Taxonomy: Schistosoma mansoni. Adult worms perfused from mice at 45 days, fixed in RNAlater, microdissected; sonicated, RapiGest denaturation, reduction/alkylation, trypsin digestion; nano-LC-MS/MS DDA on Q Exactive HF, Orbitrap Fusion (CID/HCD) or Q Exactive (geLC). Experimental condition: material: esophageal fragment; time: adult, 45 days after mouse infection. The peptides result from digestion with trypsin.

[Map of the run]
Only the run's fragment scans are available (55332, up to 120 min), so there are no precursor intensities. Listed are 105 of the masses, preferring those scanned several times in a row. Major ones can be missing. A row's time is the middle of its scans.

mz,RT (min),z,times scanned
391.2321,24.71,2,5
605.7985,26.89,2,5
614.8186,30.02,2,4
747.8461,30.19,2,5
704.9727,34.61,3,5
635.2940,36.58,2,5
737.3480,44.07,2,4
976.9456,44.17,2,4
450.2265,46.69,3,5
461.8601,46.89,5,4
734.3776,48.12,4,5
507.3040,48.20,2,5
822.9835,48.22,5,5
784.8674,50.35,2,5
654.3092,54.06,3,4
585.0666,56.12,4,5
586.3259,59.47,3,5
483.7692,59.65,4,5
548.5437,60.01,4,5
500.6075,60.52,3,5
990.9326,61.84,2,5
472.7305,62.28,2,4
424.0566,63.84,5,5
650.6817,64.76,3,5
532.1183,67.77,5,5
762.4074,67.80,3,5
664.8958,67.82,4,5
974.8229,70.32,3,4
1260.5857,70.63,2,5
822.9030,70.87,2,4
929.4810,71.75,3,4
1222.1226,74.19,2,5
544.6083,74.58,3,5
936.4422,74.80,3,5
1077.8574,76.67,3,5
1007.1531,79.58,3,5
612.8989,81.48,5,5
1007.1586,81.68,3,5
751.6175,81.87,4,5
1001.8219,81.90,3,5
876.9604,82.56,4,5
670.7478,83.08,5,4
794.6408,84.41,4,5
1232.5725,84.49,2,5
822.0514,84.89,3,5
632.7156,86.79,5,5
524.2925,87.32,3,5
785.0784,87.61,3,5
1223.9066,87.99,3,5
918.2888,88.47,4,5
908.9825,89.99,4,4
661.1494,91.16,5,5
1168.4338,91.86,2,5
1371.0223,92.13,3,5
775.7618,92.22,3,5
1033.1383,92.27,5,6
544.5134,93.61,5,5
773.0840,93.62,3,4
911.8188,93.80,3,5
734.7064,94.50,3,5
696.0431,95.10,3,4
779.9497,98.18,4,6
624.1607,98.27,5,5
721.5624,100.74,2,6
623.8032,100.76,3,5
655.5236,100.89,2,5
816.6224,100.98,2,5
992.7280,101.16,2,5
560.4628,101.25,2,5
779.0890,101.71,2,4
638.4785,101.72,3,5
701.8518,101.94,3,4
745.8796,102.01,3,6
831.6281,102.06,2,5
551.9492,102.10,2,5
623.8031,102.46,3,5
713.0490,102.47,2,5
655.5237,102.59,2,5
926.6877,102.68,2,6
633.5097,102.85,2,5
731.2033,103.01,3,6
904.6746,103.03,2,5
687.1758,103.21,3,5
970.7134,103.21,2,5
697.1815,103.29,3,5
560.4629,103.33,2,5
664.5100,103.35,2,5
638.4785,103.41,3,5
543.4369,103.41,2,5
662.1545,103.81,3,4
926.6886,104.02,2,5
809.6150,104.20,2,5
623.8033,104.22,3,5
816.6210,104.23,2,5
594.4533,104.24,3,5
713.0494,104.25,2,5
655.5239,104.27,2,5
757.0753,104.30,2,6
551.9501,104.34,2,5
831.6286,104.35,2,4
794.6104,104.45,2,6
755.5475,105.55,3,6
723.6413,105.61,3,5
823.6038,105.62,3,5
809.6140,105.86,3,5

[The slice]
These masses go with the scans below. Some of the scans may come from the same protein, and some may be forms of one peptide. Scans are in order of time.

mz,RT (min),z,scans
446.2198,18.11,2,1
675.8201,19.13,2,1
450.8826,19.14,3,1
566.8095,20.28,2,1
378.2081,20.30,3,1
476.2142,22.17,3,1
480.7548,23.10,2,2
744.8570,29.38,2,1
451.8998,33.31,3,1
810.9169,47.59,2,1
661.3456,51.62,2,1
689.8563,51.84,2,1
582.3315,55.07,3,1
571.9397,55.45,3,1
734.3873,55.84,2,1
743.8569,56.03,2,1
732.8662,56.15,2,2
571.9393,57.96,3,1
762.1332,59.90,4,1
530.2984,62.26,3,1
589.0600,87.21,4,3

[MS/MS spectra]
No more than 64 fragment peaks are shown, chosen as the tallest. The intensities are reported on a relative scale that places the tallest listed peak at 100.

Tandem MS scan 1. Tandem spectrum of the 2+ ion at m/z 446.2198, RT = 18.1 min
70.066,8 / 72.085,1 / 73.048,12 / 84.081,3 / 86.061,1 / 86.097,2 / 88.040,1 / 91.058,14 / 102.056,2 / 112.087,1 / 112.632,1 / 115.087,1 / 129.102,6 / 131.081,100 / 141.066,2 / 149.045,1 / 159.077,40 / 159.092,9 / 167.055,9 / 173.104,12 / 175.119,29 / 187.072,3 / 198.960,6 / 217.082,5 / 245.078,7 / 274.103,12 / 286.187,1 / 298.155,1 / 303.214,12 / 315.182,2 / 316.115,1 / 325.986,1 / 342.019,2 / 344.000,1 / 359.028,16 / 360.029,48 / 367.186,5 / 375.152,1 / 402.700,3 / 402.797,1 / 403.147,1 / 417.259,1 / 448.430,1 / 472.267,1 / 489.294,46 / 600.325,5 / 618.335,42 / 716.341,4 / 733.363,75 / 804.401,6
Assignments: y1 +R at 175.12, y2 +K at 303.21, y3 +W at 489.29, y4 +E at 618.34, y5 +D at 733.36, y5++ at 367.19, y6 +A at 804.40, y6++ at 402.70, b2 +SA at 159.08, b3 +D at 274.10, b4 +E at 403.15, y2-NH3 at 286.19, y3-NH3 at 472.27, y4-H2O at 600.33, y5-NH3 at 716.34, b2-H2O at 141.07, a2 at 131.08, a4 at 375.15, internal AD at 187.07, internal DE-CO at 217.08, internal DE at 245.08, internal WK at 315.18, internal ADE at 316.12, Imm-K-NH3 at 84.08, Imm-D at 88.04, Imm-E at 102.06, Imm-R-NH3 at 112.09, Imm-W at 159.09
Top candidate: SADEWKR (very high, 99%)
Source protein: Triosephosphate isomerase (TPI, P48501)

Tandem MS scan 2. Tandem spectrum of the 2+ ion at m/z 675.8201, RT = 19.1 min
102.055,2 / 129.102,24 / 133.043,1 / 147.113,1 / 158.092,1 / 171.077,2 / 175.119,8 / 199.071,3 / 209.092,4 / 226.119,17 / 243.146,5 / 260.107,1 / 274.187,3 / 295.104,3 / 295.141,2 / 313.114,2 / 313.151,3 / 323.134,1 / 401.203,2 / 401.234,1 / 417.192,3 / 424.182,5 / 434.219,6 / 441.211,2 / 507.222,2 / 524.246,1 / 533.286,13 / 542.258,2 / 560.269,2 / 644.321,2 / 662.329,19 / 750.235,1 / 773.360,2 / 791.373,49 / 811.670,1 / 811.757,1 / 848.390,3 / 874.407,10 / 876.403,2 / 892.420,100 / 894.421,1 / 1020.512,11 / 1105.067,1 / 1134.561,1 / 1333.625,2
Assignments: y1 +R at 175.12, y2 +V at 274.19, y3 +C[Carbamidomethyl] at 434.22, y4 +V at 533.29, y5 +E at 662.33, y6 +E at 791.37, y7 +T at 892.42, y8 +K at 1020.51, y9 +N at 1134.56, b5 at 560.27, y1-NH3 at 158.09, y3-NH3 at 417.19, y5-H2O at 644.32, y6-H2O at 773.36, y7-H2O at 874.41, b2-H2O at 199.07, b3-H2O at 313.11, b4-H2O at 441.21, b5-H2O at 542.26, a1 at 102.06, internal NK at 243.15, internal VC[Carbamidomethyl] at 260.11, Imm-C(cam) at 133.04
Top candidate: ESNKTEEVC[Carbamidomethyl]VR (very high, 99%)
Source protein: Triosephosphate isomerase (TPI, P48501)

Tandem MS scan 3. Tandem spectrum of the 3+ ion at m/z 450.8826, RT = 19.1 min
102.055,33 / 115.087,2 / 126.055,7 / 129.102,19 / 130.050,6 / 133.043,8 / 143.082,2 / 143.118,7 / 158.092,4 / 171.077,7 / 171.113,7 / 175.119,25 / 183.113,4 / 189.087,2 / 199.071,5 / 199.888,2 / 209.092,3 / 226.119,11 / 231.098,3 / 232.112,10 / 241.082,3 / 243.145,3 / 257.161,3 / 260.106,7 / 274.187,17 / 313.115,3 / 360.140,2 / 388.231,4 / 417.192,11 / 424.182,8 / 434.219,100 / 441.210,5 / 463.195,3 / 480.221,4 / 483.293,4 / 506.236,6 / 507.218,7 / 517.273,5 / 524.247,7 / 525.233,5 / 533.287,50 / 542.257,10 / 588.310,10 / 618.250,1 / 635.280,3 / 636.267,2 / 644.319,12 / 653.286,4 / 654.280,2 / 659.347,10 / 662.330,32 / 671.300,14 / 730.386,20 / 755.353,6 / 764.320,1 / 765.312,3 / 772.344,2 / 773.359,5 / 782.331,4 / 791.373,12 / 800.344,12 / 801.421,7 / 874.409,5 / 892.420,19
The same neutral mass as scan 2, in a different charge state and at about the same time. Recurring here: that scan's y1, y2, y3, y4, y5, y6 and y7.
Assignments: y1 +R at 175.12, y2 +V at 274.19, y3 +C[Carbamidomethyl] at 434.22, y4 +V at 533.29, y5 +E at 662.33, y6 +E at 791.37, y7 +T at 892.42, y1-NH3 at 158.09, y2-NH3 at 257.16, y3-NH3 at 417.19, y5-H2O at 644.32, y6-H2O at 773.36, y7-H2O at 874.41, b2-H2O at 199.07, b3-H2O at 313.12, b4-H2O at 441.21, b5-H2O at 542.26, b6-H2O at 671.30, b7-H2O at 800.34, a1 at 102.06, a2 at 189.09, internal TE at 231.10, internal VC[Carbamidomethyl]-CO at 232.11, internal NK at 243.15, internal VC[Carbamidomethyl] at 260.11, internal TEE at 360.14, Imm-C(cam) at 133.04
Top candidate: ESNKTEEVC[Carbamidomethyl]VR (very high, 99%)
Source protein: Triosephosphate isomerase (TPI, P48501)
Further peaks fit a co-eluting peptide: VAAAAEAAAR (2+, m/z 450.75): b2 at 171.11, y4 at 388.23, y5 at 517.27, y6 at 588.31, y7 at 659.35, y8 at 730.39, y9 at 801.42

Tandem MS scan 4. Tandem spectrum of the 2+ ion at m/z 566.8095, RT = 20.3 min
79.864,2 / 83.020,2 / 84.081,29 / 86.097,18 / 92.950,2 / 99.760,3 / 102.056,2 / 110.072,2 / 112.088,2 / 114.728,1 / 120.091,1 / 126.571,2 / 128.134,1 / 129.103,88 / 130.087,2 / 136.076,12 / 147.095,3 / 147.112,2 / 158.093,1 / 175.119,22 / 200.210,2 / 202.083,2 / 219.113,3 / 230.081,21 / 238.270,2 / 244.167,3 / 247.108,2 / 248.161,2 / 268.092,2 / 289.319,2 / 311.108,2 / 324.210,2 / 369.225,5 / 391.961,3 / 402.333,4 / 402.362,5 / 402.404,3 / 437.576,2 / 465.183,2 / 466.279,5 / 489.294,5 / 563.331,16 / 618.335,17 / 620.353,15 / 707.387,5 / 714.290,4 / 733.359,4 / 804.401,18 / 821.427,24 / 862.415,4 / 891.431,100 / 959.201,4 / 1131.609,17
Compared with scan 1, this peptide measures about 241.18 Da heavier. Shared peaks include scan 1's y1, y3, y4, y5 and y6.
Assignments: y1 +R at 175.12, y3 +WK at 489.29, y4 +E at 618.34, y5 +D at 733.36, y6 +A at 804.40, y7 +S at 891.43, y1-NH3 at 158.09, Imm-K-NH3 at 84.08, Imm-L/I at 86.10, Imm-E at 102.06, Imm-R-NH3 at 112.09
Top candidate: IKSADEWKR (very high, 99%)
Source protein: Triosephosphate isomerase (TPI, P48501)

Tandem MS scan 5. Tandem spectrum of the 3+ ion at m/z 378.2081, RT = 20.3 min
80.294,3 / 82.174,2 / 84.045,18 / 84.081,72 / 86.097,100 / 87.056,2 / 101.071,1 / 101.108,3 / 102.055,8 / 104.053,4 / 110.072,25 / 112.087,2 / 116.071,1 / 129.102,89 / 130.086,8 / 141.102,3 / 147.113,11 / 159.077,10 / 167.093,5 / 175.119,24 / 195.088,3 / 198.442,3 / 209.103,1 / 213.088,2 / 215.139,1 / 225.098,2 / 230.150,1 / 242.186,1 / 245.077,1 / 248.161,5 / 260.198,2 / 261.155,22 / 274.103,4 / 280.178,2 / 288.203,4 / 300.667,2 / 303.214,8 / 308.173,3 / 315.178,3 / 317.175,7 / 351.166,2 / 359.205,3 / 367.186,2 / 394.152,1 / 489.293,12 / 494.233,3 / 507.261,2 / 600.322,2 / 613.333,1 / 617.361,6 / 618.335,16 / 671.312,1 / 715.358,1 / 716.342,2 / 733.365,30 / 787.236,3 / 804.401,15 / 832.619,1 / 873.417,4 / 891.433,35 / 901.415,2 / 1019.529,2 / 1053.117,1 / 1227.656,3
Same neutral mass as scan 4, in a different charge state and at about the same time. Shared peaks include scan 4's y1, y3, y4, y5, y6 and y7.
Assignments: y1 +R at 175.12, y2 +K at 303.21, y3 +W at 489.29, y4 +E at 618.34, y5 +D at 733.37, y5++ at 367.19, y6 +A at 804.40, y7 +S at 891.43, y8 +K at 1019.53, b2 +IK at 242.19, y4-H2O at 600.32, y4-H2O++ at 300.67, y5-H2O at 715.36, y5-NH3 at 716.34, y7-H2O at 873.42, internal SA at 159.08, internal DE at 245.08, internal SAD at 274.10, Imm-E-H2O at 84.05, Imm-K-NH3 at 84.08, Imm-L/I at 86.10, Imm-K at 101.11, Imm-E at 102.06, Imm-R-NH3 at 112.09
Top candidate: IKSADEWKR (very high, 99%)
Source protein: Triosephosphate isomerase (TPI, P48501)

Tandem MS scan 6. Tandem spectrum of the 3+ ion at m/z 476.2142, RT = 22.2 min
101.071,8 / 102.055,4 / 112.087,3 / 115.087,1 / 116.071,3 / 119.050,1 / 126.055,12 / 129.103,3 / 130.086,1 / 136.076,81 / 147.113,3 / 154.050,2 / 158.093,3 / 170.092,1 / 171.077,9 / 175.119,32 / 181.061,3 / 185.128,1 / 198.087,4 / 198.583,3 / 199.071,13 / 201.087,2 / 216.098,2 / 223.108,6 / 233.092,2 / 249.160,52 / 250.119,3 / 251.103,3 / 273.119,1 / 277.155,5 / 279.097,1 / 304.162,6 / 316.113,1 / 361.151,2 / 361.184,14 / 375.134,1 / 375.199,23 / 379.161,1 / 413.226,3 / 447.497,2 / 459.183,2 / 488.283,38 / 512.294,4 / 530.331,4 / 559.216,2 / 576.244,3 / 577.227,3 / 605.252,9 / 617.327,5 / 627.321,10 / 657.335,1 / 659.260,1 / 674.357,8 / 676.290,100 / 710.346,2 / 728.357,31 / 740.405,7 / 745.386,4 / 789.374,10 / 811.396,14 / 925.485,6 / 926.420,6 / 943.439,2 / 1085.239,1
Assignments: y1 +K at 147.11, y3 +NN at 375.20, y4 +L at 488.28, y5 +W at 674.36, b2 +[Gln->pyro-Glu]-QS at 199.07, y1-H2O at 129.10, y1-NH3 at 130.09, y5-NH3 at 657.34, b2-H2O at 181.06, a2 at 171.08, Imm-Q at 101.07, Imm-E at 102.06, Imm-Y at 136.08
Top candidate: [Gln->pyro-Glu]-QSFYDEWLNNK (very high, 99%)
Source protein: Metallopeptidase (M28B, A0A3Q0KMG3)
Further peaks fit a co-eluting peptide: YIAEDADR (2+, m/z 476.72): y1 at 175.12, b2 at 277.16, y3 at 361.18, y5 at 605.25, y6 at 676.29, y7 at 789.37

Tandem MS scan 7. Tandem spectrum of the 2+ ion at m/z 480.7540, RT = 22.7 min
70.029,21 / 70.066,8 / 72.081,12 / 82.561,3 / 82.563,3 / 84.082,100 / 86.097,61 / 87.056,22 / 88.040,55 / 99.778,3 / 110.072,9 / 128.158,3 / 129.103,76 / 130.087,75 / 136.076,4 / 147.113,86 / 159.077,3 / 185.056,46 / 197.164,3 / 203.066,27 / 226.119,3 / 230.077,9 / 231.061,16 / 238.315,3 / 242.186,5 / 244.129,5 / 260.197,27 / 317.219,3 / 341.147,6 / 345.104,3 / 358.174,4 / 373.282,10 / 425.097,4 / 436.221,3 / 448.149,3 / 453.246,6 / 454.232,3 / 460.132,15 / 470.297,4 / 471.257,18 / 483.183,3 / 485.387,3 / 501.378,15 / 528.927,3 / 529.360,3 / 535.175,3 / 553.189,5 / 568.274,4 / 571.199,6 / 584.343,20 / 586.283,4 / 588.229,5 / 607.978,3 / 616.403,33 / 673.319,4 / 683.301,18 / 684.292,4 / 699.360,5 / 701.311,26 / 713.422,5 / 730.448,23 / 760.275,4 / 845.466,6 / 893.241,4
Assignments: y1 +K at 147.11, y2 +L at 260.20, y3 +L at 373.28, y4 +K at 501.38, y5 +D at 616.40, y6 +N at 730.45, y7 +D at 845.47, b2 +DD at 231.06, b3 +N at 345.10, b4 +D at 460.13, b5 +K at 588.23, b6 +L at 701.31, y1-H2O at 129.10, y1-NH3 at 130.09, y2-H2O at 242.19, y6-NH3 at 713.42, b5-NH3 at 571.20, b6-H2O at 683.30, a1 at 88.04, a2 at 203.07, a6 at 673.32, internal DN at 230.08, internal DK at 244.13, internal NDK at 358.17, internal DKLL at 470.30, internal NDKL at 471.26, Imm-K-NH3 at 84.08, Imm-L/I at 86.10, Imm-N at 87.06
Top candidate: DDNDKLLK (very high, 99%)
Source protein: Triosephosphate isomerase (TPI, P48501)

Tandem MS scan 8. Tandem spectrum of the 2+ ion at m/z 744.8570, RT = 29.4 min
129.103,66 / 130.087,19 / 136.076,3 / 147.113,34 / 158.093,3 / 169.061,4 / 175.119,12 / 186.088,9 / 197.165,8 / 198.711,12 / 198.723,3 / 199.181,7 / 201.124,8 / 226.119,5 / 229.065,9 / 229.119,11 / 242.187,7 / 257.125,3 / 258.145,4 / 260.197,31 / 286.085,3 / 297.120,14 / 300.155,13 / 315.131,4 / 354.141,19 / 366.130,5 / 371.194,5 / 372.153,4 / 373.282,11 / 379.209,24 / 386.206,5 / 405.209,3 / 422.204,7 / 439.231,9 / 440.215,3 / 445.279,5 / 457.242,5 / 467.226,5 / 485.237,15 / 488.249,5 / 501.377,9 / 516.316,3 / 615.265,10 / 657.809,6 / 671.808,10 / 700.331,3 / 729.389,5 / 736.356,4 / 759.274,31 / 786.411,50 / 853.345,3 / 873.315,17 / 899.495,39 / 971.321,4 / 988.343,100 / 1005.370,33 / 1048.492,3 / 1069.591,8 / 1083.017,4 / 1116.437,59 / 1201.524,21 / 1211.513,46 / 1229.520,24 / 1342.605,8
Compared with scan 7, the neutral mass is about 528.21 Da heavier. Shared peaks include that scan's y1, y2, y3 and y4. Moved by the same mass: scan 7's b2 to 759.27 (b7 here), b3 to 873.32 (b8 here), b4 to 988.34 (b9 here), b5 to 1116.44 (b10 here), b6 to 1229.52 (b11 here).
Assignments: y1 +K at 147.11, y2 +L at 260.20, y3 +L at 373.28, y4 +K at 501.38, b2 +MN[Ammonia-loss] at 229.07, b3 +G at 286.09, b7 at 759.27, b8 +N at 873.32, b9 +D at 988.34, b10 +K at 1116.44, b11 +L at 1229.52, b11++ at 615.27, b12 +L at 1342.61, b12++ at 671.81, y1-H2O at 129.10, y1-NH3 at 130.09, y2-H2O at 242.19, b9-NH3 at 971.32, b11-H2O at 1211.51, a11 at 1201.52
Top candidate: MN[Ammonia-loss]GSRDDNDKLLK (moderate, 70%)
Source protein: Triosephosphate isomerase (TPI, P48501), if the peptide is right

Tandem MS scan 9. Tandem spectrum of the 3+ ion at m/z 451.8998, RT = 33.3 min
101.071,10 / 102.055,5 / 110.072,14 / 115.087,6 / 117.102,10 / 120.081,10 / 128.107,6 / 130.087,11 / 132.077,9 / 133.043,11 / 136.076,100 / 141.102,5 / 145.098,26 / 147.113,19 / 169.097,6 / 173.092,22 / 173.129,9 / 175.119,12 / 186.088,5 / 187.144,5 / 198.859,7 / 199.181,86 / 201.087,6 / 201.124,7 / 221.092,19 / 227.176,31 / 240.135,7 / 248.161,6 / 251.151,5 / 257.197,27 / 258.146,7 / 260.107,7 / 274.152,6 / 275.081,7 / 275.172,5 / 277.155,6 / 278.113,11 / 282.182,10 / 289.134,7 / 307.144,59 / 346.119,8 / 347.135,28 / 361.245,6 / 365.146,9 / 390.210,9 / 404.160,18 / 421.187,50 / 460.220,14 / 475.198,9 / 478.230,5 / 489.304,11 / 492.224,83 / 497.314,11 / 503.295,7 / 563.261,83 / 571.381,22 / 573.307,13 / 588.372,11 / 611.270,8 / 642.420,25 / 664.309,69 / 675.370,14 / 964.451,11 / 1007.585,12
Assignments: y1 +K at 147.11, y2 +C[Carbamidomethyl] at 307.14, y3 +N at 421.19, y4 +A at 492.22, y5 +A at 563.26, y6 +T at 664.31, y10 at 964.45, b2 +II at 227.18, y1-NH3 at 130.09, y2-H2O at 289.13, y3-NH3 at 404.16, y4-NH3 at 475.20, b6-H2O at 573.31, a2 at 199.18, internal TA-CO at 145.10, internal TA at 173.09, internal VT-CO at 173.13, internal AN at 186.09, internal VT at 201.12, internal YG at 221.09, internal NC[Carbamidomethyl] at 275.08, internal IY at 277.16, internal YGG at 278.11, internal ANC[Carbamidomethyl] at 346.12, internal YGGS at 365.15, Imm-C(cam) at 133.04, Imm-Y at 136.08
Top candidate: IIYGGSVTAANC[Carbamidomethyl]K (very high, 99%)
Source protein: Triosephosphate isomerase (TPI, P48501)

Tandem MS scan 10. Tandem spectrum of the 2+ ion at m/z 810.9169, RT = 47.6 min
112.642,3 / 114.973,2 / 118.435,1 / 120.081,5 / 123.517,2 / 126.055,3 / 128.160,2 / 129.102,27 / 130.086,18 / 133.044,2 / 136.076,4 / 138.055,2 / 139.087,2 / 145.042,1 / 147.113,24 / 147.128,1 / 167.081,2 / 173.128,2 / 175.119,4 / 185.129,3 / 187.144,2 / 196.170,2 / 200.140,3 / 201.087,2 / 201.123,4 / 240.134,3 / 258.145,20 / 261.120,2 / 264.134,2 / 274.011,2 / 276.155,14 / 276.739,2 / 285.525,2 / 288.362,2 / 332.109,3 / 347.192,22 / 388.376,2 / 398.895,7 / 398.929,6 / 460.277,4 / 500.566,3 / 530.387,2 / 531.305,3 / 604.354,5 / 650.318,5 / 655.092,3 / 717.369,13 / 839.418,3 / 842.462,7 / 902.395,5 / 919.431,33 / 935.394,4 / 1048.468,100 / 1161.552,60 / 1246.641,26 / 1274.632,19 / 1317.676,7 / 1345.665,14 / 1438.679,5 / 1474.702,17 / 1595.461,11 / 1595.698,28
Assignments: y1 +K at 147.11, y2 +E at 276.16, y3 +A at 347.19, y4 +I at 460.28, b4 at 531.31, b6 +GE at 717.37, b8 +SD at 919.43, b9 +E at 1048.47, b10 +L at 1161.55, b11 +I at 1274.63, b12 +A at 1345.67, b13 +E at 1474.70, y1-H2O at 129.10, y1-NH3 at 130.09, y2-H2O at 258.15, b8-NH3 at 902.40, a11 at 1246.64, a12 at 1317.68, internal IA at 185.13, internal AE at 201.09, internal ESD at 332.11, Imm-F at 120.08
Top candidate: RNIFGESDELIAEK (very high, 99%)
Source protein: Triosephosphate isomerase (TPI, P48501)

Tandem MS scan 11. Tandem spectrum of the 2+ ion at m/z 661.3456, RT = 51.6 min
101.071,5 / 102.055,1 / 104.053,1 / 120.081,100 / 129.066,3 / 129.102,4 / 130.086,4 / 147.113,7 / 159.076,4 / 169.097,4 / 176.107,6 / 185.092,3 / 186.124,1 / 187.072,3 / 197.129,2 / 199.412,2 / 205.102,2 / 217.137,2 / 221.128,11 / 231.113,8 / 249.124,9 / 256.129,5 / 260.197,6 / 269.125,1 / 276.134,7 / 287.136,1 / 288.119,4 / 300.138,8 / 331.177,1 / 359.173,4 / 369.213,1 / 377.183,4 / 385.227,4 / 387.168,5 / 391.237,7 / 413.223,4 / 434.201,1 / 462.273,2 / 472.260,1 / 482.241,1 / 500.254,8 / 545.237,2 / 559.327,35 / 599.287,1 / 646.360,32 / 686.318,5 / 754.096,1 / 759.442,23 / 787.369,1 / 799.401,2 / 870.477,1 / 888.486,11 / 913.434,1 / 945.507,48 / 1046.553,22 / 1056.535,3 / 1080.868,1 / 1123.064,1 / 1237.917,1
Assignments: y1 +K at 147.11, y2 +I at 260.20, y3 +M at 391.24, y4 +A at 462.27, y5 +P at 559.33, y6 +S at 646.36, y7 +I at 759.44, y8 +E at 888.49, y9 +G at 945.51, y10 +T at 1046.55, b2 +GA at 129.07, b3 +F at 276.13, b4 +T at 377.18, b5 +G at 434.20, y1-H2O at 129.10, y1-NH3 at 130.09, y8-H2O at 870.48, b4-H2O at 359.17, b6-H2O at 545.24, b10-H2O at 913.43, a2 at 101.07, internal TG at 159.08, internal PA at 169.10, internal SP at 185.09, internal GE at 187.07, internal FT-CO at 221.13, internal FT-H2O at 231.11, internal FT at 249.12, internal SPA at 256.13, internal TGE at 288.12, internal PAM at 300.14, internal ISPA at 369.21, internal SPAM at 387.17, internal PAMI at 413.22, Imm-E at 102.06, Imm-M at 104.05, Imm-F at 120.08
Top candidate: GAFTGEISPAMIK (very high, 99%)
Source protein: a variant or close relative of Triosephosphate isomerase (TPI, P48501)

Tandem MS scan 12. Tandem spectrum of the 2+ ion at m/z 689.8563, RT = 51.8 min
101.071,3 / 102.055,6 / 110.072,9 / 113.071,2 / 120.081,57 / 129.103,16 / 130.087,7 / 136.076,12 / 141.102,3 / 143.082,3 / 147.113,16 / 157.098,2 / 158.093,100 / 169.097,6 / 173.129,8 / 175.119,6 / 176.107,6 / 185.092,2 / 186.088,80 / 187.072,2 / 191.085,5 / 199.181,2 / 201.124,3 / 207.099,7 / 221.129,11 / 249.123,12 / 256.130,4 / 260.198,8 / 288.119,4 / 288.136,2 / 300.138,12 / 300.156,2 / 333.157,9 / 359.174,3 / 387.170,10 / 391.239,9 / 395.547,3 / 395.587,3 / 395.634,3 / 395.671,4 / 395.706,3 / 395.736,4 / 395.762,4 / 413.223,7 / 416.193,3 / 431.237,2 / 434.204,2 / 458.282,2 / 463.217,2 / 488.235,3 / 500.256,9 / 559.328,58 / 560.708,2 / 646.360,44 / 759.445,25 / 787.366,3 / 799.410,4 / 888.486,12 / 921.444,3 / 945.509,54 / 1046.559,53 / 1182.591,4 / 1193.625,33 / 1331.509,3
Compared with scan 11, this peptide measures about 57.02 Da heavier. Shared peaks include that scan's y2, y3, y5, y6, y7, y8, y9 and y10. Moved by the same mass: that scan's b2 to 186.09, b3 to 333.16, b4 to 434.20.
Assignments: y1 +K at 147.11, y2 +I at 260.20, y3 +M at 391.24, y5 +PA at 559.33, y6 +S at 646.36, y7 +I at 759.45, y8 +E at 888.49, y9 +G at 945.51, y10 +T at 1046.56, y11 +F at 1193.63, b2 +[Carbamidomethyl]-GA at 186.09, b3 +F at 333.16, b4 +T at 434.20, y1-H2O at 129.10, y1-NH3 at 130.09, b4-H2O at 416.19, a2 at 158.09, internal PA-CO at 141.10, internal SP-CO at 157.10, internal PA at 169.10, internal IS-CO at 173.13, internal SP at 185.09, internal GE at 187.07, internal IS at 201.12, internal FT-CO at 221.13, internal FT at 249.12, internal SPA at 256.13, internal TGE at 288.12, internal PAM at 300.14, internal GEI at 300.16, internal SPAM at 387.17, internal PAMI at 413.22, Imm-E at 102.06, Imm-F at 120.08
Top candidate: [Carbamidomethyl]-GAFTGEISPAMIK (moderate, 65%)
Source protein: a variant or close relative of Triosephosphate isomerase (TPI, P48501), if the peptide is right

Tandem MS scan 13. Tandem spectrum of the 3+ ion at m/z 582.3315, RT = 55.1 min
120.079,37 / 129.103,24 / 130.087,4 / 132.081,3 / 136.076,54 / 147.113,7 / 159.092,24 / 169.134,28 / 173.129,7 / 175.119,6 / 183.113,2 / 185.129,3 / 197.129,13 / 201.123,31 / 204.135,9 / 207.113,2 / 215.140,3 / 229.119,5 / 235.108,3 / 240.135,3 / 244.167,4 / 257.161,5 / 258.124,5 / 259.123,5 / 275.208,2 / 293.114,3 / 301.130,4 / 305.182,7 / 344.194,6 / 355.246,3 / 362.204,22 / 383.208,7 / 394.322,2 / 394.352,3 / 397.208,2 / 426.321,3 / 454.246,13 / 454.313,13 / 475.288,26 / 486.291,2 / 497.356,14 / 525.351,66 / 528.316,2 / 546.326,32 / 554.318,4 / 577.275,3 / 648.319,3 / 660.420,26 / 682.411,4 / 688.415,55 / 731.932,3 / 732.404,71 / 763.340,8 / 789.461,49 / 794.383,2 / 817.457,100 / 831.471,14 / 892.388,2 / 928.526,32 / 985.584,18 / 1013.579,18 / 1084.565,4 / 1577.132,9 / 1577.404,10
Assignments: y1 +K at 147.11, y2 +G at 204.14, y3 +T at 305.18, y4 +G at 362.20, y5 +I at 475.29, y6 +A at 546.33, y7 +W at 732.40, y8 +V at 831.47, y9 +P at 928.53, b3 +RVV at 355.25, b4 +V at 454.31, b5 +A at 525.35, b6 +Y at 688.42, b7 +E at 817.46, b9 +PV at 1013.58, y1-H2O at 129.10, y1-NH3 at 130.09, y4-H2O at 344.19, y6-H2O at 528.32, b2-NH3++ at 120.08, a4 at 426.32, a5 at 497.36, a6 at 660.42, a7 at 789.46, a9 at 985.58, internal PV-CO at 169.13, internal AI at 185.13, internal PV at 197.13, internal AY-CO at 207.11, internal AY at 235.11, internal WA at 258.12, internal YE at 293.11, internal PVW at 383.21, internal PVWA at 454.25, Imm-Y at 136.08, Imm-W at 159.09
Top candidate: RVVVAYEPVWAIGTGK (very high, 99%)
Source protein: Triosephosphate isomerase (TPI, P48501)

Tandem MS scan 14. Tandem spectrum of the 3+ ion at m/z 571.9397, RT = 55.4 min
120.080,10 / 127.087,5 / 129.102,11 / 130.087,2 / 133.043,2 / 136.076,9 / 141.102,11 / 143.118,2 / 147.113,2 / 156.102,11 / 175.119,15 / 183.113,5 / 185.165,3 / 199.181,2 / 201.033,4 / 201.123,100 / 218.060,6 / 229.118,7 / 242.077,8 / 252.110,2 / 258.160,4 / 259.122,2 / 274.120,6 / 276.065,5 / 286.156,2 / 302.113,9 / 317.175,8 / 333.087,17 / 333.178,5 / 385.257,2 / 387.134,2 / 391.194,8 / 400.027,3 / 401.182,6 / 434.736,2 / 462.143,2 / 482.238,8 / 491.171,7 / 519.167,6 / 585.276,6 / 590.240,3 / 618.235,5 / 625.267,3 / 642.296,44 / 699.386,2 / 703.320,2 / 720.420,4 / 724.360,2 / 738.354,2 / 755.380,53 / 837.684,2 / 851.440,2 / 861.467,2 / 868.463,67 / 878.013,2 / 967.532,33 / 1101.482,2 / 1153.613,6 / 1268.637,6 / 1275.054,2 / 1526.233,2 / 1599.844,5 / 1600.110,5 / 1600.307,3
Assignments: y1 +R at 175.12, y3 +SE at 391.19, y4 +H[Carbamidomethyl] at 585.28, y5 +G at 642.30, y6 +L at 755.38, y7 +I at 868.46, y7++ at 434.74, y8 +V at 967.53, y9 +W at 1153.61, y10 +D at 1268.64, b2 +DI at 229.12, y5-NH3 at 625.27, y6-NH3 at 738.35, y7-NH3 at 851.44, a2 at 201.12, internal GC[Carbamidomethyl] at 218.06, internal GH[Carbamidomethyl] at 252.11, internal WV-CO at 258.16, internal DW-CO at 274.12, internal C[Carbamidomethyl]D at 276.07, internal WV at 286.16, internal DW at 302.11, internal GC[Carbamidomethyl]D at 333.09, internal DWV at 401.18, internal C[Carbamidomethyl]DW at 462.14, internal GC[Carbamidomethyl]DW at 519.17, Imm-C(cam) at 133.04
Top candidate: DIGC[Carbamidomethyl]DWVILGH[Carbamidomethyl]SER (moderate, 75%)
Source protein: Triosephosphate isomerase (TPI, P48501), if the peptide is right

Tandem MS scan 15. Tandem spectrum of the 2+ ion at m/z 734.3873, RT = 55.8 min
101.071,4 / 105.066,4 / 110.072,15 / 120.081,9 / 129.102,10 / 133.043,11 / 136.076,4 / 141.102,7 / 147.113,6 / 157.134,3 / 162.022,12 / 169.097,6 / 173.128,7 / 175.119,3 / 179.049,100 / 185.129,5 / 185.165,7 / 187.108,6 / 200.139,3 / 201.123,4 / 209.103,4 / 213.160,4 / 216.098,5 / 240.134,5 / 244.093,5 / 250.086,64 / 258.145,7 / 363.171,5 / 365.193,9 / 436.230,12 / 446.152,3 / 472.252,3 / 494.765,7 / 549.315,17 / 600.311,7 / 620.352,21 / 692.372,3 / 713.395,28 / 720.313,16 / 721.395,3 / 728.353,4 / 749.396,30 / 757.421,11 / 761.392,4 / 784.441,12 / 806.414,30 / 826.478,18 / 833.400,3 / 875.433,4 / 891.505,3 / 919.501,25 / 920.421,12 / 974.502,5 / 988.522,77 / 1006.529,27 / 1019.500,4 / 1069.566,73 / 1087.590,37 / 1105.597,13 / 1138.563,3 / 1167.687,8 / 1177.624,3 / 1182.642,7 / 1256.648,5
Assignments: y1 +C[Carbamidomethyl] at 179.05, y2 +A at 250.09, y3 +I at 363.17, b3 +VQH at 365.19, b4 +A at 436.23, b5 +L at 549.32, b6 +A at 620.35, b7 +E at 749.40, b8 +G at 806.41, b9 +L at 919.50, b10 +S at 1006.53, b11 +V at 1105.60, b10-H2O at 988.52, b10-H2O++ at 494.77, b11-H2O at 1087.59, a2 at 200.14, a7 at 721.40, a9 at 891.51, internal AL-CO at 157.13, internal SV-H2O at 169.10, internal LS-CO at 173.13, internal AL at 185.13, internal VI-CO at 185.17, internal SV at 187.11, internal LS at 201.12, internal HA at 209.10, internal VI at 213.16, internal GLS-H2O at 240.13, internal GLS at 258.15, Imm-Q at 101.07, Imm-H at 110.07, Imm-C(cam) at 133.04
Top candidate: VQHALAEGLSVIAC[Carbamidomethyl] (very high, 99%)
Source protein: Triosephosphate isomerase (TPI, P48501)

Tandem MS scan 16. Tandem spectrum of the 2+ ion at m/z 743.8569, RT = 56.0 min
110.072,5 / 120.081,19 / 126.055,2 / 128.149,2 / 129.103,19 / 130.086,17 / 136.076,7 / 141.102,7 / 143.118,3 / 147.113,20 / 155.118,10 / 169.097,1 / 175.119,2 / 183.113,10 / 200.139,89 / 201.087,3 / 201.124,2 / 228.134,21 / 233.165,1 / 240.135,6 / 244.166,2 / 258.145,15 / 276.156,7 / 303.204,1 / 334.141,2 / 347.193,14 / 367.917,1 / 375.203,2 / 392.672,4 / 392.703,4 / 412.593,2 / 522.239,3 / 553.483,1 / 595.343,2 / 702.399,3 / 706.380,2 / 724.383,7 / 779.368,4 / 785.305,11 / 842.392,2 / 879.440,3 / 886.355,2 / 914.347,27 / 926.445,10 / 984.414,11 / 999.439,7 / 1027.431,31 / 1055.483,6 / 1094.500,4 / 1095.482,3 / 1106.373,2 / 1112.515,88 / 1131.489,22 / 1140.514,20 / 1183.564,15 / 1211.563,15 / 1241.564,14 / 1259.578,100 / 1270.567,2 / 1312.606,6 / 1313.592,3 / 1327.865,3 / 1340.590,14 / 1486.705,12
Relative to scan 10, this peptide measures about 134.12 Da lighter. Shared peaks include that scan's y1, y2 and y3. Moved by the same mass: that scan's b8 to 785.31 (b7 here), b9 to 914.35 (b8 here), b10 to 1027.43 (b9 here), b11 to 1140.51 (b10 here), b12 to 1211.56 (b11 here).
Assignments: y1 +K at 147.11, y2 +E at 276.16, y3 +A at 347.19, y6 +ELI at 702.40, y8 +SD[Cation:Na] at 926.45, y9 +E at 1055.48, y10 +G at 1112.52, y11 +F at 1259.58, b2 +NI at 228.13, b3 +F at 375.20, b7 at 785.31, b8 +E at 914.35, b9 +L at 1027.43, b10 +I at 1140.51, b11 +A at 1211.56, b12 +E at 1340.59, y1-H2O at 129.10, y1-NH3 at 130.09, y2-H2O at 258.15, y10-H2O at 1094.50, y10-NH3 at 1095.48, y11-H2O at 1241.56, a2 at 200.14, a8 at 886.36, a9 at 999.44, a11 at 1183.56, a12 at 1312.61, prec at 1486.71, internal AE at 201.09, internal FGE at 334.14, Imm-F at 120.08
Top candidate: NIFGESDELIAEK + a sodium ion in place of a proton (+21.982 Da) (site open) (high, 90%)
Source protein: Triosephosphate isomerase (TPI, P48501)

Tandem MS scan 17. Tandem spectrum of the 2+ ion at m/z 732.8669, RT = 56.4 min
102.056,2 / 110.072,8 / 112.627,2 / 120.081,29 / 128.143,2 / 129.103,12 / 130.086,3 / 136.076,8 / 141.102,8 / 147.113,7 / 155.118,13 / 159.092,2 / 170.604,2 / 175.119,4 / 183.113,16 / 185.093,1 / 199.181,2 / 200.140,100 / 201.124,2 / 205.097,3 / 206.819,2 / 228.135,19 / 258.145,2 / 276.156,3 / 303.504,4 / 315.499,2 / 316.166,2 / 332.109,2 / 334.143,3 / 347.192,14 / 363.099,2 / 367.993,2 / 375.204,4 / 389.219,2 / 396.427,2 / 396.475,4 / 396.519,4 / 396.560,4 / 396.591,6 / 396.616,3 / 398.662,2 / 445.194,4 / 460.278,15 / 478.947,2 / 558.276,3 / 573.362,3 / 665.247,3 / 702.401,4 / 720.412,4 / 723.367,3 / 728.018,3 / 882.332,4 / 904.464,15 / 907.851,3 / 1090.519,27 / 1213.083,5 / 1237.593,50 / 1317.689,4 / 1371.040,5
Relative to scan 16, this peptide measures about 21.98 Da lighter. Shared peaks include scan 16's b2, b3, y1, y2, y3 and y6. Moved by the same mass: scan 16's y8 to 904.46, y10 to 1090.52, y11 to 1237.59.
Assignments: y1 +K at 147.11, y2 +E at 276.16, y3 +A at 347.19, y4 +I at 460.28, y5 +L at 573.36, y6 +E at 702.40, y8 +SD at 904.46, y10 +GE at 1090.52, y11 +F at 1237.59, b2 +NI at 228.14, b3 +F at 375.20, y1-H2O at 129.10, y1-NH3 at 130.09, y2-H2O at 258.15, a2 at 200.14, internal FG at 205.10, internal ESD at 332.11, internal FGE at 334.14, internal SDEL at 445.19, Imm-E at 102.06, Imm-F at 120.08
Top candidate: NIFGESDELIAEK (very high, 99%)
Source protein: Triosephosphate isomerase (TPI, P48501)

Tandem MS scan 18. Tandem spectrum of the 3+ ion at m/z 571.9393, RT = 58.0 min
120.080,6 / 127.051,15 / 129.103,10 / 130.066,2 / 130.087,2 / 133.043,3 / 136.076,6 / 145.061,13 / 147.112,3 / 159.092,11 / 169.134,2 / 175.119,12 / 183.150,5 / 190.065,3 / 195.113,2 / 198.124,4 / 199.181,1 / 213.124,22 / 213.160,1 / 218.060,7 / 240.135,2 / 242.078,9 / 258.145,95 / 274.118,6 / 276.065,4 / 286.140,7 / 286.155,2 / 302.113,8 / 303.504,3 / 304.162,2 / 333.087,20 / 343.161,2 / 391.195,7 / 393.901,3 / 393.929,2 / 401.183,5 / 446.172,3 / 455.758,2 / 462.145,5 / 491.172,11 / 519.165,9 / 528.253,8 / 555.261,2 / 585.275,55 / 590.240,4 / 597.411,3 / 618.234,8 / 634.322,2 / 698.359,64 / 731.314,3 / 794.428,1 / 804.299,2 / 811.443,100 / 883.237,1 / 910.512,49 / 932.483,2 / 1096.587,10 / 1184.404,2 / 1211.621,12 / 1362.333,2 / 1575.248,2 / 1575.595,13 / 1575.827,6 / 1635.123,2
Assignments: y1 +R at 175.12, y2 +E at 304.16, y3 +S at 391.20, y4 +H at 528.25, y5 +G at 585.28, y6 +L at 698.36, y7 +I at 811.44, y8 +V at 910.51, y8++ at 455.76, y9 +W at 1096.59, y10 +D at 1211.62, b2 +[Carbamidomethyl]-DI at 286.14, b3 +G at 343.16, b6 +C[Carbamidomethyl]DW at 804.30, a1 at 145.06, a2 at 258.15, internal GC[Carbamidomethyl]-CO at 190.07, internal VI at 213.16, internal GC[Carbamidomethyl] at 218.06, internal DW-CO at 274.12, internal C[Carbamidomethyl]D at 276.07, internal WV at 286.16, internal DW at 302.11, internal GC[Carbamidomethyl]D at 333.09, internal DWV at 401.18, internal IGC[Carbamidomethyl]D at 446.17, internal C[Carbamidomethyl]DW at 462.15, internal GC[Carbamidomethyl]DW at 519.17, Imm-C(cam) at 133.04, Imm-W at 159.09
Top candidate: [Carbamidomethyl]-DIGC[Carbamidomethyl]DWVILGHSER (moderate, 70%)
Source protein: Triosephosphate isomerase (TPI, P48501), if the peptide is right

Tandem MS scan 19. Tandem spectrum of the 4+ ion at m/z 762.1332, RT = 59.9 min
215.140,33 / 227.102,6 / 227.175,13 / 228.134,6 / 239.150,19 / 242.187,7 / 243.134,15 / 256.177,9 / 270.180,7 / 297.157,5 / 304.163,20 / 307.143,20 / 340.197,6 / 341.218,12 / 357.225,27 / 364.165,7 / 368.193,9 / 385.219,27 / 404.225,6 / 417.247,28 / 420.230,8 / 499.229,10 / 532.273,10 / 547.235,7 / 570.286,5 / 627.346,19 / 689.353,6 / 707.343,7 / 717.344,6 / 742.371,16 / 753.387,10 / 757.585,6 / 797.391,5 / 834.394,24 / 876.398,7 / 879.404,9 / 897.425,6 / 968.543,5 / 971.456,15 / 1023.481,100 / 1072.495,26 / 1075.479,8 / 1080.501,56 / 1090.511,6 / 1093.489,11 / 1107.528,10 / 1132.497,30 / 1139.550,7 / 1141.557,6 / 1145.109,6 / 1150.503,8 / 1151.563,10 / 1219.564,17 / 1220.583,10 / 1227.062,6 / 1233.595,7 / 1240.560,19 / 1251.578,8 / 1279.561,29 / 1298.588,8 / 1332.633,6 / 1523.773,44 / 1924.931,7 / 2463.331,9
Assignments: y2 +C[Carbamidomethyl]K at 307.14, y3 +I at 420.23, y6 +FTE at 797.39, y8 +PE at 1023.48, y9 +K at 1151.56, y21++ at 1141.56, b2 +EL at 243.13, b5 +AQQ at 570.29, b7 +H[Carbamidomethyl]D at 879.40, b9 +VD at 1093.49, b10 +G at 1150.50, b9-H2O at 1075.48, b10-H2O at 1132.50, b11-H2O at 1279.56, a2 at 215.14, internal LVG at 270.18, internal GFLV at 417.25, internal PEFTEI at 717.34
Top candidate: ELAQQH[Carbamidomethyl]DVDGFLVGGASLKPEFTEIC[Carbamidomethyl]K (very low, 35%)
Source protein: Triosephosphate isomerase (TPI, P48501), if the peptide is right

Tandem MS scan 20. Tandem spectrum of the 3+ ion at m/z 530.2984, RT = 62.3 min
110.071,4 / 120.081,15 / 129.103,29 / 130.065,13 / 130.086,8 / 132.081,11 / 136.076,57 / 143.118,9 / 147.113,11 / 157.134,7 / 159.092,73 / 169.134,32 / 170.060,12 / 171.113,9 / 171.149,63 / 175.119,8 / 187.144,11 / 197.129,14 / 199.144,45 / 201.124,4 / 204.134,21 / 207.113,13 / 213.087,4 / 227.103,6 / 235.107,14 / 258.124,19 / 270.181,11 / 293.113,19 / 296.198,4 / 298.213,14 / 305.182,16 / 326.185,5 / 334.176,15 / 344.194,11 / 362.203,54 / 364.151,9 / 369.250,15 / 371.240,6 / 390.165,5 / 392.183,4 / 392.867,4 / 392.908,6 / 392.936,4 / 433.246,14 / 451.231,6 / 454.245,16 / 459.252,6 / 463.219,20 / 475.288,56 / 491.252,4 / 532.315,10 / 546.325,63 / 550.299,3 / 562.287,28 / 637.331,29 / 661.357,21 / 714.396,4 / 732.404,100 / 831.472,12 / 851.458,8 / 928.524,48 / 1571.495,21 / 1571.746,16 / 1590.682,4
Against scan 13, this peptide measures about 156.10 Da lighter. Recurring here: scan 13's y2, y3, y4, y5, y6, y7, y8 and y9. Moved by the same mass: scan 13's b3 to 199.14 (b2 here), b4 to 298.21 (b3 here), b5 to 369.25 (b4 here), b6 to 532.32 (b5 here), b7 to 661.36 (b6 here).
Assignments: y1 +K at 147.11, y2 +G at 204.13, y3 +T at 305.18, y4 +G at 362.20, y5 +I at 475.29, y6 +A at 546.33, y7 +W at 732.40, y8 +V at 831.47, y9 +P at 928.52, b2 +VV at 199.14, b3 +V at 298.21, b4 +A at 369.25, b5 +Y at 532.32, b6 +E at 661.36, y1-H2O at 129.10, y1-NH3 at 130.09, y4-H2O at 344.19, y7-H2O at 714.40, y12-H2O++ at 637.33, a2 at 171.15, internal VA-CO at 143.12, internal PV-CO at 169.13, internal VA at 171.11, internal PV at 197.13, internal AY-CO at 207.11, internal EP at 227.10, internal AY at 235.11, internal WA at 258.12, internal VVA at 270.18, internal YE at 293.11, internal VAY at 334.18, internal AYE at 364.15, internal YEP at 390.17, internal VVAY at 433.25, internal PVWA at 454.25, internal VAYE at 463.22, Imm-Y at 136.08, Imm-W at 159.09
Top candidate: VVVAYEPVWAIGTGK (very high, 99%)
Source protein: Triosephosphate isomerase (TPI, P48501)

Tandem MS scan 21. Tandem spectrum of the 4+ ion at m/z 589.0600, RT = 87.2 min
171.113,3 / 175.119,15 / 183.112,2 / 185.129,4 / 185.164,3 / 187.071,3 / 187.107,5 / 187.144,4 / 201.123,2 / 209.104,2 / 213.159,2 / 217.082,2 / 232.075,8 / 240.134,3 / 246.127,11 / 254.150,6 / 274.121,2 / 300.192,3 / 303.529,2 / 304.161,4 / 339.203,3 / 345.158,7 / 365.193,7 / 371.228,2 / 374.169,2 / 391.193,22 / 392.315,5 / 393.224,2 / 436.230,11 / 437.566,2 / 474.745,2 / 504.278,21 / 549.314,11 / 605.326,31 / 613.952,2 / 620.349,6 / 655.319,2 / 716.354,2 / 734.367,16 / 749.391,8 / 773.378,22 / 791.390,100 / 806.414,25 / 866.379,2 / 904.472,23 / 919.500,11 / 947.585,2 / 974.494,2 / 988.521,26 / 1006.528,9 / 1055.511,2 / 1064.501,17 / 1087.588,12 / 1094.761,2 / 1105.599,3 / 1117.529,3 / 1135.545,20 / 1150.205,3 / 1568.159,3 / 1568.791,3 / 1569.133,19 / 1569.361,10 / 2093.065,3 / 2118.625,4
Compared with scan 15, this peptide measures about 885.45 Da heavier. Recurring here: that scan's b4, b5, b6, b7, b8, b9, b10 and b11. Shifted by that mass: that scan's y1 to 1064.50 (y9 here), y2 to 1135.55 (y10 here).
Assignments: y1 +R at 175.12, y2 +E at 304.16, y3 +S at 391.19, y4 +L at 504.28, y5 +T at 605.33, y6 +E at 734.37, y7 +G at 791.39, y8 +I at 904.47, y9 +C[Carbamidomethyl] at 1064.50, y10 +A at 1135.55, b3 +VQH at 365.19, b4 +A at 436.23, b5 +L at 549.31, b6 +A at 620.35, b7 +E at 749.39, b8 +G at 806.41, b9 +L at 919.50, b10 +S at 1006.53, b11 +V at 1105.60, y3-NH3 at 374.17, y6-H2O at 716.35, y7-H2O at 773.38, y10-H2O at 1117.53, b10-H2O at 988.52, b11-H2O at 1087.59, internal GL at 171.11, internal LS-H2O at 183.11, internal AL at 185.13, internal VI-CO at 185.16, internal EG at 187.07, internal SV at 187.11, internal LS at 201.12, internal HA at 209.10, internal VI at 213.16, internal SE at 217.08, internal AC[Carbamidomethyl] at 232.08, internal C[Carbamidomethyl]I-CO at 246.13, internal C[Carbamidomethyl]I at 274.12, internal LSV at 300.19, internal IAC[Carbamidomethyl] at 345.16, internal SVIA at 371.23, internal HALA at 393.22
Top candidate: VQHALAEGLSVIAC[Carbamidomethyl]IGETLSER (very high, 99%)
Source protein: Triosephosphate isomerase (TPI, P48501)

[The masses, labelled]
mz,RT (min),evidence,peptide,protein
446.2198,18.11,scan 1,SADEWKR,TPI
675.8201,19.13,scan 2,ESNKTEEVC[Carbamidomethyl]VR,TPI
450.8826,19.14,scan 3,ESNKTEEVC[Carbamidomethyl]VR,TPI
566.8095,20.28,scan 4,IKSADEWKR,TPI
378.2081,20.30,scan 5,IKSADEWKR,TPI
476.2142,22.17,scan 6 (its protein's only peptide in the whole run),[Gln->pyro-Glu]-QSFYDEWLNNK,M28B (rests on one peptide)
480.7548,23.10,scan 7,DDNDKLLK,TPI
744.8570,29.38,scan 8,MN[Ammonia-loss]GSRDDNDKLLK (uncertain),"TPI, if the peptide is right"
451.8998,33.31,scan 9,IIYGGSVTAANC[Carbamidomethyl]K,TPI
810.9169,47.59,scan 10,RNIFGESDELIAEK,TPI
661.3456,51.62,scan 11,GAFTGEISPAMIK,a variant or close relative of TPI
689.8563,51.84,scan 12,[Carbamidomethyl]-GAFTGEISPAMIK (uncertain),"a variant or close relative of TPI, if the peptide is right"
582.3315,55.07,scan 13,RVVVAYEPVWAIGTGK,TPI
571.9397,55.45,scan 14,DIGC[Carbamidomethyl]DWVILGH[Carbamidomethyl]SER (uncertain),"TPI, if the peptide is right"
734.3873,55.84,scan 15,VQHALAEGLSVIAC[Carbamidomethyl],TPI
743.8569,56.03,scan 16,NIFGESDELIAEK with a sodium ion in place of a proton (+21.982 Da); the site is not settled,TPI
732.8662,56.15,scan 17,NIFGESDELIAEK,TPI
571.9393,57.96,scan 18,[Carbamidomethyl]-DIGC[Carbamidomethyl]DWVILGHSER (uncertain),"TPI, if the peptide is right"
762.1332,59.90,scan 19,ELAQQH[Carbamidomethyl]DVDGFLVGGASLKPEFTEIC[Carbamidomethyl]K (only a guess),"TPI, if the peptide is right"
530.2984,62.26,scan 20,VVVAYEPVWAIGTGK,TPI
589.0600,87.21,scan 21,VQHALAEGLSVIAC[Carbamidomethyl]IGETLSER,TPI

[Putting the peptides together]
- Scans 1, 2, 3, 4, 5, 7, 9, 10, 11, 13, 15, 16, 17, 20 and 21: 12 peptides of Triosephosphate isomerase (TPI, P48501) or of its close relatives. Scans 8, 12, 14, 18 and 19 may belong here too.